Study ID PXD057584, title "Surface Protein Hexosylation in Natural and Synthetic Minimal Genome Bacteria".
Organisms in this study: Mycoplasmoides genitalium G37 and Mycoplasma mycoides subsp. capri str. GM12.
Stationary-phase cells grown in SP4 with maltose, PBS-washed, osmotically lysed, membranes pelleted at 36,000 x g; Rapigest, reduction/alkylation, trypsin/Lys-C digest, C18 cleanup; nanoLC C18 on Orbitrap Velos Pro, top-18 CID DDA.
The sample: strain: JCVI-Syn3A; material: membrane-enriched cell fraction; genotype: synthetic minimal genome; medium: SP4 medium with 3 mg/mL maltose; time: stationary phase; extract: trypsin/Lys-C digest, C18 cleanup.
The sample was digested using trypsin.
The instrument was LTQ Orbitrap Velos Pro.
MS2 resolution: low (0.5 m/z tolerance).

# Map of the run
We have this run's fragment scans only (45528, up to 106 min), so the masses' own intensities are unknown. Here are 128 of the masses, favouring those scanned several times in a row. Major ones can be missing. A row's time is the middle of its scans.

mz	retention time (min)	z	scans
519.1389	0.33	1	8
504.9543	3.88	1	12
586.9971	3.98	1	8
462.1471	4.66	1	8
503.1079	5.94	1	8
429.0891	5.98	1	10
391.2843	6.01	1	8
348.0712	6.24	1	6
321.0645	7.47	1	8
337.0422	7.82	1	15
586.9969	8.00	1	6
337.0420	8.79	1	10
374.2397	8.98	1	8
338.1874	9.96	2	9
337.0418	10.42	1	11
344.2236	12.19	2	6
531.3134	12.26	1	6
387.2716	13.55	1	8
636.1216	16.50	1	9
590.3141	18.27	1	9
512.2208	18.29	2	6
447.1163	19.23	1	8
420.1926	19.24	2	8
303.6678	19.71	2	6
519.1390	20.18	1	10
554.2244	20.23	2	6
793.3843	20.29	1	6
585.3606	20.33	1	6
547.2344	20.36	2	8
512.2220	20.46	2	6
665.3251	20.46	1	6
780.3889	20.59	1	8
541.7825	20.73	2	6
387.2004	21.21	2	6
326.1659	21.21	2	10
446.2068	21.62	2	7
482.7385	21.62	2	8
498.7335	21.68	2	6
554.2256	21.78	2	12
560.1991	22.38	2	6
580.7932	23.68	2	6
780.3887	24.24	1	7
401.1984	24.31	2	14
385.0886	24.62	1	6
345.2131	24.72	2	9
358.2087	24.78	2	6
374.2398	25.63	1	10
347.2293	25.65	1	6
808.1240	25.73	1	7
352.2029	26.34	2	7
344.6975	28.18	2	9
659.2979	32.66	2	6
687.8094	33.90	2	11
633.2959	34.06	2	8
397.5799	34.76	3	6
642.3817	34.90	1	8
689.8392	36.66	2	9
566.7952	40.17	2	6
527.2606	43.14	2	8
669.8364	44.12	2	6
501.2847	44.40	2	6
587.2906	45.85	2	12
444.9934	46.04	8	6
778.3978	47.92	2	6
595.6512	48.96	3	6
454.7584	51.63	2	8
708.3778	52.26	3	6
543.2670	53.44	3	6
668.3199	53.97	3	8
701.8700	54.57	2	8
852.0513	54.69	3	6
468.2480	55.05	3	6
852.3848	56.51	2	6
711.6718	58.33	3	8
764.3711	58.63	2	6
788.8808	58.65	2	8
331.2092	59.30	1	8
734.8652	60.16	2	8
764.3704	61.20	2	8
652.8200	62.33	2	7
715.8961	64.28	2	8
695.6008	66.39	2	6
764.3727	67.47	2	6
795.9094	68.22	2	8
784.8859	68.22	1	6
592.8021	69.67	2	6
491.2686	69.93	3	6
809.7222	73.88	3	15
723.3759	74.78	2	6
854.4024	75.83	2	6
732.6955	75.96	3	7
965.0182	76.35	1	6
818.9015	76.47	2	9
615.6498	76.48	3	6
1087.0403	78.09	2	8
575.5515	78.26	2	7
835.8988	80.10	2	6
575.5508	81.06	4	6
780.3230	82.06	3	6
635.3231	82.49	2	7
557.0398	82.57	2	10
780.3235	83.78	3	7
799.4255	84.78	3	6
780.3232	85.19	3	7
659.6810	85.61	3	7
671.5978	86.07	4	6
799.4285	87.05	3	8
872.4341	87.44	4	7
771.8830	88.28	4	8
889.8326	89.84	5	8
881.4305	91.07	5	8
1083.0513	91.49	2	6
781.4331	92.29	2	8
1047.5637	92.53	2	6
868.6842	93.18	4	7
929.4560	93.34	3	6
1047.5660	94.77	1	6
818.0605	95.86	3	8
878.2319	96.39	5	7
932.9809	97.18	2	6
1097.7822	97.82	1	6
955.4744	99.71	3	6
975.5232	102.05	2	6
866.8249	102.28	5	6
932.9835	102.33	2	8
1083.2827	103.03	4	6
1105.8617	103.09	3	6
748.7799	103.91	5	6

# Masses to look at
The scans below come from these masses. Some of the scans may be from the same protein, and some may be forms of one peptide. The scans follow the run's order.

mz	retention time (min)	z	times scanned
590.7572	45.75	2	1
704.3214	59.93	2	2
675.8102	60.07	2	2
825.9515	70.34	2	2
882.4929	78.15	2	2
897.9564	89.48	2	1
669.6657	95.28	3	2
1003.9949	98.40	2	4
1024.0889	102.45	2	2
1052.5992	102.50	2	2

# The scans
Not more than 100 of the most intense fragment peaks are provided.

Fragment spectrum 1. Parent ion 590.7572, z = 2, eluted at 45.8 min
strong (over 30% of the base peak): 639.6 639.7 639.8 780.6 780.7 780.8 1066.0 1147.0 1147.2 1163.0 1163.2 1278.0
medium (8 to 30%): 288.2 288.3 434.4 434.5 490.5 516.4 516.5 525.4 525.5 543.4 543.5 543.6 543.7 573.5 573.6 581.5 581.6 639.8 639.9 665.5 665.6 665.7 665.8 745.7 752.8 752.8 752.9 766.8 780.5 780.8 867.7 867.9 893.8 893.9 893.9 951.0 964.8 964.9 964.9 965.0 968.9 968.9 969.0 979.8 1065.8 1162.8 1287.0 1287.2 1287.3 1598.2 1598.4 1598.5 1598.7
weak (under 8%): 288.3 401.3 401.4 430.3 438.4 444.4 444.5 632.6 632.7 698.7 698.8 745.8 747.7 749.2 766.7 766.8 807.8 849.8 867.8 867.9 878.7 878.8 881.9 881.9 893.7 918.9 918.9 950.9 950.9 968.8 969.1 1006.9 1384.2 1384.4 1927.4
Interpretation: TDALDC(cam)AMQR
Reliability: 60%
Could also be: none of these [40%]
Fragment matches: 288.3 (b3), 401.4 (b4), 434.4 (y3), 516.5 (b5), 665.7 (y5), 747.7 (b7), 780.7 (y6), 878.7 (b8), 893.9 (y7), 964.9 (y8), 1006.9 (b9)

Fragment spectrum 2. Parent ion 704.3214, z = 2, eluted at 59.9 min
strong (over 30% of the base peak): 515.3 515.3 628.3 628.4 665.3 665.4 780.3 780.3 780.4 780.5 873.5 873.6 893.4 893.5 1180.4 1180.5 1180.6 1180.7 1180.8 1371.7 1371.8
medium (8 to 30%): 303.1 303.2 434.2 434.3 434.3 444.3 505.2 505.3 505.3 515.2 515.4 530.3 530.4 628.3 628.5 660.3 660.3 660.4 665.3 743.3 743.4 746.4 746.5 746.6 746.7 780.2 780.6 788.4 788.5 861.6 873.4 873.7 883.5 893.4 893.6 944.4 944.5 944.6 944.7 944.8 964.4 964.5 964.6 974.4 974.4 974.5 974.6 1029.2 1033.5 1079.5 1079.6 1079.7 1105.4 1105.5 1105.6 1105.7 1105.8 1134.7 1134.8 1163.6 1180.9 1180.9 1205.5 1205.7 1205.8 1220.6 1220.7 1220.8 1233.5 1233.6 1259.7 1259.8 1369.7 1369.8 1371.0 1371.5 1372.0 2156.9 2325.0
Interpretation: (cam)-AVTDALDC(cam)AMQR
Reliability: 40%
Could also be: none of these [60%]
Fragment matches: 303.2 (y2), 434.3 (y3), 444.3 (b4), 505.3 (y4), 515.3 (b5), 628.4 (b6), 665.3 (y5), 743.4 (b7), 780.3 (y6), 893.5 (y7), 964.5 (y8), 974.5 (b9), 1079.6 (y9), 1105.7 (b10), 1163.6 (y10-NH3), 1180.7 (y10), 1233.5 (b11)

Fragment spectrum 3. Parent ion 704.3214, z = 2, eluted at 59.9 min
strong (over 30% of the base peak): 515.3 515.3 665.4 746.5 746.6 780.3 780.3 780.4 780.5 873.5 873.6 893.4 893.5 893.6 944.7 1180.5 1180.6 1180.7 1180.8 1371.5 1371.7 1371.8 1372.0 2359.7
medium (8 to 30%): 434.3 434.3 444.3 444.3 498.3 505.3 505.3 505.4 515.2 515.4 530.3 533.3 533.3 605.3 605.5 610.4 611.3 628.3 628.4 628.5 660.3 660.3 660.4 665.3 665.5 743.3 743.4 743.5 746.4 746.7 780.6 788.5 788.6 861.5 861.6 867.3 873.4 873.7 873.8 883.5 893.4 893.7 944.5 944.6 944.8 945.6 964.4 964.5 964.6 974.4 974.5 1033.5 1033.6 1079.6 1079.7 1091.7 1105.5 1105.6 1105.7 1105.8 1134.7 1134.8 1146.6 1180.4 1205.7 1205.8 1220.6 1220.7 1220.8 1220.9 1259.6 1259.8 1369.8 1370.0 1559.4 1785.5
Interpretation: (cam)-AVTDALDC(cam)AMQR
Reliability: 30%
Could also be: none of these [70%]
Fragment matches: 434.3 (y3), 444.3 (b4), 505.3 (y4), 515.3 (b5), 610.4 (b6-H2O), 628.4 (b6), 665.4 (y5), 743.4 (b7), 780.4 (y6), 893.5 (y7), 964.6 (y8), 974.5 (b9), 1079.7 (y9), 1105.7 (b10), 1180.7 (y10)

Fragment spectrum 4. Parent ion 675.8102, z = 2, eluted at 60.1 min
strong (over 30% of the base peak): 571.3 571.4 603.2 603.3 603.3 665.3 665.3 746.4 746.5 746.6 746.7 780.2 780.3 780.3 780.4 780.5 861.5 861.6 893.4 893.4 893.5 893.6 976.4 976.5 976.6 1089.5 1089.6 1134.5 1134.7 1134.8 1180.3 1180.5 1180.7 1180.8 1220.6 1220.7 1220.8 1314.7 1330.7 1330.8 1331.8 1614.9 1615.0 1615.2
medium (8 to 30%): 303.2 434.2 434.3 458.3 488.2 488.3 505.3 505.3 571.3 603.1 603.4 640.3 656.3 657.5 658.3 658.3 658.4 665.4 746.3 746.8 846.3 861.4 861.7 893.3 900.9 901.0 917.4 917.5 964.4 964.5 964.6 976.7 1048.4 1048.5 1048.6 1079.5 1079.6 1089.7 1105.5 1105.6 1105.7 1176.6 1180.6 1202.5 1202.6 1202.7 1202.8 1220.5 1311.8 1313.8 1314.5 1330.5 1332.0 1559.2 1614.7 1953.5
Interpretation: AVTDALDC(cam)AMQR
Reliability: 90%
Fragment matches: 303.2 (y2), 434.2 (y3), 458.3 (b5), 488.3 (y4-NH3), 505.3 (y4), 571.3 (b6), 640.3 (y11++), 658.3 (a7), 665.3 (y5), 780.3 (y6), 846.3 (b8), 893.4 (y7), 917.5 (b9), 964.5 (y8), 1048.5 (b10), 1079.6 (y9), 1176.6 (b11), 1180.7 (y10)

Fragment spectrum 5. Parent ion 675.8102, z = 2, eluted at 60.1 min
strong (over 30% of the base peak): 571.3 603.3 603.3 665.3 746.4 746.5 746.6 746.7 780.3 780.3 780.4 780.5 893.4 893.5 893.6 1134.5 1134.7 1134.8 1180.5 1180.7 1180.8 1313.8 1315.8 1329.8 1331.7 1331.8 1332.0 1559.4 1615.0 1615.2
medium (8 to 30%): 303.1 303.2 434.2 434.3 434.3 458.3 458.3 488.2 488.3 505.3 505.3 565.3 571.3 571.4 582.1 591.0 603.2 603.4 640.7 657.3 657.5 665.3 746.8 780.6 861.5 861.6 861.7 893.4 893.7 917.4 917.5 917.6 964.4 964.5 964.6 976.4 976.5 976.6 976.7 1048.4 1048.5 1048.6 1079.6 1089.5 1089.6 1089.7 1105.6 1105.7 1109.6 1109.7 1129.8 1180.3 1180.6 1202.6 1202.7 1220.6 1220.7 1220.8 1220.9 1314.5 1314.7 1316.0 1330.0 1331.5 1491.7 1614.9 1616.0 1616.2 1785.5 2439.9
Same precursor as scan 4 and at about the same time. Recurring here: that scan's y4, y5, y6, y7, y8, y9, y10 and y11++.
Interpretation: AVTDALDC(cam)AMQR
Reliability: 90%
Fragment matches: 303.2 (y2), 434.3 (y3), 458.3 (b5), 488.3 (y4-NH3), 505.3 (y4), 571.3 (b6), 591.0 (y10++), 640.7 (y11++), 665.3 (y5), 780.4 (y6), 893.5 (y7), 917.5 (b9), 964.5 (y8), 1048.5 (b10), 1079.6 (y9), 1180.7 (y10)

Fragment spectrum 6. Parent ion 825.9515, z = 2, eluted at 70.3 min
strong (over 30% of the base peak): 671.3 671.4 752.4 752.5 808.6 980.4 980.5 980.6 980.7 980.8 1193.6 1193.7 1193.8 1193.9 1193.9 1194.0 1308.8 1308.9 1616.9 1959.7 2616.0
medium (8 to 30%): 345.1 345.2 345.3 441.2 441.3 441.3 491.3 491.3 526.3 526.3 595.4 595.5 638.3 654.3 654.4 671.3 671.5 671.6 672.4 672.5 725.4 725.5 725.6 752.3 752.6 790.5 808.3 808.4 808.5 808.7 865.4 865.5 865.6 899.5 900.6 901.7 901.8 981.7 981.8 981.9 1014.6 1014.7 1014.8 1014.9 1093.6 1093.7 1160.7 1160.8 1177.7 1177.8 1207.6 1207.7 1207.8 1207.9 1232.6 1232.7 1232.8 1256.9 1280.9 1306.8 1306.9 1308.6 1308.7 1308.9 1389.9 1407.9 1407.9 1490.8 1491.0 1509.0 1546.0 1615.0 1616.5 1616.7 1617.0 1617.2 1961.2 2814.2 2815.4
Interpretation: AAIDSPDPVIVVEPTK
Reliability: 70%
Could also be: none of these [30%]
Fragment matches: 345.2 (y3), 491.3 (y9++), 654.4 (y6-H2O), 790.5 (y15++), 1177.7 (b12), 1193.8 (y11), 1280.9 (y12), 1306.8 (b13), 1491.0 (y14-H2O), 1509.0 (y14)

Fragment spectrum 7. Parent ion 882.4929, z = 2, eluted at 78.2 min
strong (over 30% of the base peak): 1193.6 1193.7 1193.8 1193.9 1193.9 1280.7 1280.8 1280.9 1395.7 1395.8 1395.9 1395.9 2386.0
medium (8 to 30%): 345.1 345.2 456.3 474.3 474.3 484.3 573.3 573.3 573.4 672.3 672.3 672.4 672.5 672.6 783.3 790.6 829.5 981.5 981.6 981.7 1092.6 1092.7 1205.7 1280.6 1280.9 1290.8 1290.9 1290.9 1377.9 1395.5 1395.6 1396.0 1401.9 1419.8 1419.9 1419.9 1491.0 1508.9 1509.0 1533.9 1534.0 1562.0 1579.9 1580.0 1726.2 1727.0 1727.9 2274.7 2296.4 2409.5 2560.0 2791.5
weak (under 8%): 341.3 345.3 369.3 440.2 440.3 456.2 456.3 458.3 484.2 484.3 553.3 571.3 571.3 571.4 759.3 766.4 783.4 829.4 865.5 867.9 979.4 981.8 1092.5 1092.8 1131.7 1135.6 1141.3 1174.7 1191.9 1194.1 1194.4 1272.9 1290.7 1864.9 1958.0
Interpretation: LAAIDSPDPVIVVEPTK
Reliability: 99%
Fragment matches: 341.3 (a4), 345.2 (y3), 369.3 (b4), 456.3 (y4-H2O or a5), 474.3 (y4), 484.3 (b5), 553.3 (b6-H2O), 571.3 (b6), 573.3 (y5), 672.4 (y6), 766.4 (b8-NH3), 783.3 (b8), 790.6 (y15++), 979.4 (b10), 981.6 (y9), 1092.7 (b11), 1174.7 (b12-NH3), 1191.9 (b12), 1193.8 (y11), 1272.9 (b13-H2O), 1280.8 (y12), 1290.9 (b13), 1377.9 (y13-H2O), 1395.8 (y13), 1401.9 (b14-H2O), 1419.9 (b14), 1491.0 (y14-H2O), 1508.9 (y14), 1562.0 (y15-H2O), 1580.0 (y15)

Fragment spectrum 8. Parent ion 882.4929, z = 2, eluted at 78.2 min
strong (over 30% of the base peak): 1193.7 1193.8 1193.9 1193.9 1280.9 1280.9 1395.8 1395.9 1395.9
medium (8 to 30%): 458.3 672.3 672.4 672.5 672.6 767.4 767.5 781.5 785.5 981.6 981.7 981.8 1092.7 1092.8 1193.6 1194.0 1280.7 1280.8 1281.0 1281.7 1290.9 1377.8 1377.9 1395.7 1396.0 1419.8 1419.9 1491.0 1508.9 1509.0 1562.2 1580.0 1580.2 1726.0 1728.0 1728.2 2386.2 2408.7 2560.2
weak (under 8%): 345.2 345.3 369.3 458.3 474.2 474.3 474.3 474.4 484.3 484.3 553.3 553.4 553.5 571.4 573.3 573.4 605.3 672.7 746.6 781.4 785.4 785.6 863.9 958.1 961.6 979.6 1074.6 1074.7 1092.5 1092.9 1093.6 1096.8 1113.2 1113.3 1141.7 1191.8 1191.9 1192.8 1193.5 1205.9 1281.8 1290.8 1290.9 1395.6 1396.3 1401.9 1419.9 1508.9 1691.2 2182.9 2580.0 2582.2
Same precursor as scan 7 and at about the same time. Shared peaks include scan 7's y5, y6, y9, y11, y12, y13, y14 and y15.
Interpretation: LAAIDSPDPVIVVEPTK
Reliability: 99%
Fragment matches: 345.2 (y3), 369.3 (b4), 474.3 (y4), 484.3 (b5), 553.4 (b6-H2O), 571.4 (b6), 573.3 (y5), 672.5 (y6), 767.5 (y7-H2O), 781.5 (y15-H2O++), 785.5 (y7), 961.6 (b10-H2O), 979.6 (b10), 981.7 (y9), 1074.7 (b11-H2O), 1092.8 (b11), 1096.8 (y10), 1191.8 (b12), 1193.9 (y11), 1280.9 (y12), 1290.9 (b13), 1377.8 (y13-H2O), 1395.9 (y13), 1401.9 (b14-H2O), 1419.9 (b14), 1491.0 (y14-H2O), 1508.9 (y14), 1580.2 (y15)

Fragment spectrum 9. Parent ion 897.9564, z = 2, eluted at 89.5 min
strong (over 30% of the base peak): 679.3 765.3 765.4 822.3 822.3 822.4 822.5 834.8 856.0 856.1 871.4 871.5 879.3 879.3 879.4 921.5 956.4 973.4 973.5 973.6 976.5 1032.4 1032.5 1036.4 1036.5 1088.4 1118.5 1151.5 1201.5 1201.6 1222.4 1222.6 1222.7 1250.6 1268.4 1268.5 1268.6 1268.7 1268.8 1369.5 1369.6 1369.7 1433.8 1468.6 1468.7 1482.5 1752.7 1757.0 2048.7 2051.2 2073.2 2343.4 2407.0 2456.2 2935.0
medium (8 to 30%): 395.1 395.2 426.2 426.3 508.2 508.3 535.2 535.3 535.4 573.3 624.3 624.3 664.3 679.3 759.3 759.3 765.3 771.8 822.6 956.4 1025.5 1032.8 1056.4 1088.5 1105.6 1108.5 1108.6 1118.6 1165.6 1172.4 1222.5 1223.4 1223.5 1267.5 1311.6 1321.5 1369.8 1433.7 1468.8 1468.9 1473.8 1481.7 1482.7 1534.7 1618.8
Interpretation: NVIVFGEDVGTEGGVFR
Reliability: 90%
Fragment matches: 426.2 (b4), 535.3 (y5), 573.3 (b5), 664.3 (y6), 759.3 (b7), 765.3 (y7), 822.3 (y8), 921.5 (y9), 973.5 (b9), 1036.5 (y10), 1165.6 (y11), 1222.7 (y12), 1369.5 (y13), 1468.6 (y14), 1473.8 (b15)

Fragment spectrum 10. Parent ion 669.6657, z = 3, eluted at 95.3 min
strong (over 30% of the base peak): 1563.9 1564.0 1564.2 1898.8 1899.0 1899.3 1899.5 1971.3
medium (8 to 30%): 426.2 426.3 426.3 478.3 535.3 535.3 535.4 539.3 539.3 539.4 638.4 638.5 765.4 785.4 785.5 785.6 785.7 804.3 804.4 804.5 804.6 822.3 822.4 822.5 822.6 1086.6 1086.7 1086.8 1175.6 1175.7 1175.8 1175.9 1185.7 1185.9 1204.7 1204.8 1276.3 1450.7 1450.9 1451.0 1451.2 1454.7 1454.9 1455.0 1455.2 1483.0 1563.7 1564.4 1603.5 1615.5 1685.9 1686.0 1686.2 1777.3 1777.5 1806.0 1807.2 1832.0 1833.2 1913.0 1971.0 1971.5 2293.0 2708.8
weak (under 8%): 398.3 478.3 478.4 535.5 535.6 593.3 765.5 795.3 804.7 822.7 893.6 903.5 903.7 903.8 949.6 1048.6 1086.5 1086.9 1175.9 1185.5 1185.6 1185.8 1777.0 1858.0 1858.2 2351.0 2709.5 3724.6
Against scan 9, this peptide measures about 212.08 Da heavier. The peaks in common include that scan's y5, y7 and y8. Moved by the same mass: scan 9's b4 to 638.4 (b6 here), b5 to 785.5 (b7 here), b9 to 1185.7 (b11 here), b15 to 1686.0 (b17 here).
Interpretation: DPNVIVFGEDVGTEGGVFR
Reliability: 90%
Fragment matches: 398.3 (a4), 426.3 (b4), 478.3 (y4), 535.3 (y5), 539.3 (b5), 593.3 (b11++), 638.4 (b6), 765.5 (y7), 785.5 (b7), 804.5 (y8-H2O), 822.5 (y8), 903.7 (y9-H2O), 1086.7 (b10), 1185.7 (b11), 1204.7 (y12-H2O), 1454.9 (b14-H2O), 1563.9 (y15-H2O), 1686.0 (b17), 1777.0 (y17-H2O)

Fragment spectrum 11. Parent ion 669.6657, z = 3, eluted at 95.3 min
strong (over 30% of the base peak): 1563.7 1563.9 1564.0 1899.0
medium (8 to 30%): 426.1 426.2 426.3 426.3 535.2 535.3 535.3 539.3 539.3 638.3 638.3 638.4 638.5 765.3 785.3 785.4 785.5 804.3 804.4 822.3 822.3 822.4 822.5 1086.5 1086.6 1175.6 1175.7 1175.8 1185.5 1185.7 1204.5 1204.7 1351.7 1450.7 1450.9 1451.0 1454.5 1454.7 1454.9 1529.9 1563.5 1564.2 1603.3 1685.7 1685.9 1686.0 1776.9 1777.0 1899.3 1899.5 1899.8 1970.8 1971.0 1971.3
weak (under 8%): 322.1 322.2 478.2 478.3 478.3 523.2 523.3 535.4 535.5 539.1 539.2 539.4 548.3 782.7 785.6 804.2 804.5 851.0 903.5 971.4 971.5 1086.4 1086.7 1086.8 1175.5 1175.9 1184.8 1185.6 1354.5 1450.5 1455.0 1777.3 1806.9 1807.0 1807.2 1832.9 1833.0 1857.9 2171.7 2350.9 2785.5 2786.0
The same precursor as scan 10 and at about the same time. The peaks in common include scan 10's b6, b7, b10, b11, b17, y4, y5 and y8.
Interpretation: DPNVIVFGEDVGTEGGVFR
Reliability: 99%
Fragment matches: 322.2 (y2), 426.3 (b4), 478.3 (y4), 535.3 (y5), 539.3 (b5), 638.4 (b6), 765.3 (y7 or b15++), 785.5 (b7), 804.3 (y8-H2O), 822.4 (y8), 903.5 (y9-H2O), 971.5 (b9), 1086.6 (b10), 1185.5 (b11), 1351.7 (y13-H2O), 1450.7 (y14-H2O), 1454.7 (b14-H2O), 1529.9 (b15), 1563.9 (y15-H2O), 1685.9 (b17), 1833.0 (b18)

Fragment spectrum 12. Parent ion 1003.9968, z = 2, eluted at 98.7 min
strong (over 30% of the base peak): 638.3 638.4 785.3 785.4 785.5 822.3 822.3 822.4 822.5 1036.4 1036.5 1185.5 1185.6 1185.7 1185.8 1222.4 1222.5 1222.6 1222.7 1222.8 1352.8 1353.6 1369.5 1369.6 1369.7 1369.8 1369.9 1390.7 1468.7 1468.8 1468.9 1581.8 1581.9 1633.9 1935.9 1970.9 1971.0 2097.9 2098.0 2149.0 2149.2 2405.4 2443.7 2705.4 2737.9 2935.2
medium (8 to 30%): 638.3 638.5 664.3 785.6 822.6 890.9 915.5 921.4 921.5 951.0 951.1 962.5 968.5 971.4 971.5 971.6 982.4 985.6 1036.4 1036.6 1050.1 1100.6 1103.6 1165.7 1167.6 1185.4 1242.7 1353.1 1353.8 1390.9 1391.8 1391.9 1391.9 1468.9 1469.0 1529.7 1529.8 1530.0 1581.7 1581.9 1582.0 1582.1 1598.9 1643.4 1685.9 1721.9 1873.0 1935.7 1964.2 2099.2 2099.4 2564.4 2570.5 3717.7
The same neutral mass as scan 10, in a different charge state, but 3 min later. Shared peaks include that scan's b6, b7, b11, b17 and y8.
Interpretation: DPNVIVFGEDVGTEGGVFR
Reliability: 99%
Fragment matches: 638.3 (b6), 664.3 (y6), 785.4 (b7), 822.4 (y8), 921.4 (y9), 971.5 (b9), 1036.5 (y10), 1165.7 (y11), 1167.6 (b11-H2O), 1185.7 (b11), 1222.6 (y12), 1242.7 (b12), 1369.7 (y13), 1468.8 (y14), 1529.7 (b15), 1581.8 (y15), 1685.9 (b17)

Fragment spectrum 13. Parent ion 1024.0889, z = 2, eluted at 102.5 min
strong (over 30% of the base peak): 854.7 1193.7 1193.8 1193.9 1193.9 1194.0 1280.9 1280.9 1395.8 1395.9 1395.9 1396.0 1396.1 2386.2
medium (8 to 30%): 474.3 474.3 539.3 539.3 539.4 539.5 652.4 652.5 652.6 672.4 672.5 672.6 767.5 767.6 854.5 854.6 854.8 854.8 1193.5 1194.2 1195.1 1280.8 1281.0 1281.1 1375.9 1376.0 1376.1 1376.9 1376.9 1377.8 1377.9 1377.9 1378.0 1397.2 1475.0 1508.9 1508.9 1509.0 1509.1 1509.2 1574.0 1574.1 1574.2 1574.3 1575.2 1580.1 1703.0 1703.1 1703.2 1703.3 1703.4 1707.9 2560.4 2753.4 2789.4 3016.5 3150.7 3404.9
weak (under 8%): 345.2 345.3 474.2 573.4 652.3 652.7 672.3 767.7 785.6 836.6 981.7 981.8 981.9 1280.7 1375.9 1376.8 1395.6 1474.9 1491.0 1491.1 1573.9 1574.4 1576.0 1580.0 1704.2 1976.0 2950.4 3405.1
Relative to scan 7, this peptide measures about 283.19 Da heavier. Recurring here: scan 7's y5, y6, y9, y11, y12, y13, y14 and y15. Moved by the same mass: that scan's b4 to 652.5 (b7 here), b5 to 767.6 (b8 here), b6 to 854.7 (b9 here), b11 to 1376.0 (b14 here), b12 to 1475.0 (b15 here).
Interpretation: GLILAAIDSPDPVIVVEPTK
Reliability: 90%
Fragment matches: 345.2 (y3), 474.3 (y4), 539.3 (b6), 573.4 (y5), 652.5 (b7), 672.5 (y6), 767.6 (b8), 785.6 (y7), 836.6 (b9-H2O), 854.7 (b9), 981.8 (y9), 1193.9 (y11), 1280.9 (y12), 1376.0 (b14), 1395.9 (y13), 1475.0 (b15), 1491.0 (y14-H2O), 1509.0 (y14), 1574.3 (b16), 1580.1 (y15), 1703.3 (b17)

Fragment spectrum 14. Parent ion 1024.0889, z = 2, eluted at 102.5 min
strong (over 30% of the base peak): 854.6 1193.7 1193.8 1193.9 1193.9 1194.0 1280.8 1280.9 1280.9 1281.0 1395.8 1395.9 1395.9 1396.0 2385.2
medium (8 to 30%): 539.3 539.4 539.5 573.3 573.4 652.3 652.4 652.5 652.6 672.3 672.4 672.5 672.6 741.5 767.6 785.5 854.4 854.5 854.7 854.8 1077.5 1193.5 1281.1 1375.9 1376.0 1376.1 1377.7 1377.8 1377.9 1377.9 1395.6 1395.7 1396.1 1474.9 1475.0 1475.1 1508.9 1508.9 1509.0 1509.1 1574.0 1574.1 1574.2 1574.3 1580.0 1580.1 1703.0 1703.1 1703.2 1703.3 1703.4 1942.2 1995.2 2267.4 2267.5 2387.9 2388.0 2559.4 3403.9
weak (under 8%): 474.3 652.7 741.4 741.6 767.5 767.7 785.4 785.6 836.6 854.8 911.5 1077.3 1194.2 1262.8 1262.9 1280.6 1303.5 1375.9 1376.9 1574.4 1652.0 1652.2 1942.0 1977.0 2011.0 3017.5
The same precursor as scan 13 and at about the same time. The peaks in common include scan 13's y5, y6, y7, y11, y12, y13, y14 and y15.
Interpretation: GLILAAIDSPDPVIVVEPTK
Reliability: 90%
Fragment matches: 474.3 (y4), 539.4 (b6), 573.4 (y5), 652.5 (b7), 672.4 (y6), 767.6 (b8), 785.5 (y7), 836.6 (b9-H2O), 854.6 (b9), 1193.8 (y11), 1280.9 (y12), 1376.0 (b14), 1377.8 (y13-H2O), 1395.9 (y13), 1475.0 (b15), 1509.1 (y14), 1574.2 (b16), 1580.0 (y15), 1703.2 (b17)

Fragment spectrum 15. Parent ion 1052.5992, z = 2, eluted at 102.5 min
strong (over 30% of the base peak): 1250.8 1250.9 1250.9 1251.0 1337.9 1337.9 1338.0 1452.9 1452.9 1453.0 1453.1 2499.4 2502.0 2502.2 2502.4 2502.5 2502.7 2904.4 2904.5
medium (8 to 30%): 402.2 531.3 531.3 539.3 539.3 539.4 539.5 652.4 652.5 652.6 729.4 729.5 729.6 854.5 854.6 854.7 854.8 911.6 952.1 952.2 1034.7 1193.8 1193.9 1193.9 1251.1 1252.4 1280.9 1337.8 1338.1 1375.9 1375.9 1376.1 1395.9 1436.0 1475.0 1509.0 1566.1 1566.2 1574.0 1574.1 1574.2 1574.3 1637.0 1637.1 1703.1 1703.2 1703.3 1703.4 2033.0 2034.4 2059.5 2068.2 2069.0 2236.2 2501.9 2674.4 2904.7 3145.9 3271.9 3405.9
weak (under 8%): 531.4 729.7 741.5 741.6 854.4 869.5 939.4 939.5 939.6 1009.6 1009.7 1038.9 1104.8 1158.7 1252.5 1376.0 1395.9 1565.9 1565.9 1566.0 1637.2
Interpretation: no reliable match

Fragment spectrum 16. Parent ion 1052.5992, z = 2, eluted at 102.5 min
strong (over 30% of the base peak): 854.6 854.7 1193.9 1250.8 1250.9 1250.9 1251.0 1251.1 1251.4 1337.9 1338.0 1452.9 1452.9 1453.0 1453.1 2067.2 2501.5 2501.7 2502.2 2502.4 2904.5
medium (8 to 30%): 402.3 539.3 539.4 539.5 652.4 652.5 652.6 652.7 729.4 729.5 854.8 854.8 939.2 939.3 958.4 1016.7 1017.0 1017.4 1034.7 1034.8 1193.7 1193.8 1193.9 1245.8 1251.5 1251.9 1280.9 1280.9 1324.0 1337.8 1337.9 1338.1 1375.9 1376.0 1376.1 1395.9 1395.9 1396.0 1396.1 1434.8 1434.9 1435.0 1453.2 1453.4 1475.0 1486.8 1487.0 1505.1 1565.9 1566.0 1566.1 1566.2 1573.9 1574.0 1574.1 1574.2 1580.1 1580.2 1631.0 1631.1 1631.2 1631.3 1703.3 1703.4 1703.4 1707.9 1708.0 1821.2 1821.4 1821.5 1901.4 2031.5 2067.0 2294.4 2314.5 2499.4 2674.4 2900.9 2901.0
Interpretation: no reliable match

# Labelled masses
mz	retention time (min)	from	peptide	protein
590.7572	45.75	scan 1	TDALDC(cam)AMQR (uncertain)	pdhB, if the peptide is right
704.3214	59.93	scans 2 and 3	(cam)-AVTDALDC(cam)AMQR (only a guess)	pdhB, if the peptide is right
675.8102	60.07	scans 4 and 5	AVTDALDC(cam)AMQR	pdhB
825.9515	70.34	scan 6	AAIDSPDPVIVVEPTK (uncertain)	pdhB, if the peptide is right
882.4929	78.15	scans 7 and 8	LAAIDSPDPVIVVEPTK	pdhB
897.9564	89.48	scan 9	NVIVFGEDVGTEGGVFR	pdhB
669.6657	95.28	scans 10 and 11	DPNVIVFGEDVGTEGGVFR	pdhB
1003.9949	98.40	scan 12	DPNVIVFGEDVGTEGGVFR	pdhB
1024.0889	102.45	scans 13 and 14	GLILAAIDSPDPVIVVEPTK	pdhB
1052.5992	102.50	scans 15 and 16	unassigned	-

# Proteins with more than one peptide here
- Scans 4, 5, 7, 8, 9, 10, 11, 12, 13 and 14: 5 peptides of Pyruvate dehydrogenase E1 component subunit beta (pdhB, A0AAE2EIP0, Mycoplasma mycoides). These scans cover residues 9-39 and 156-175 of its 329 residues. Scans 1, 2, 3 and 6 may belong here too.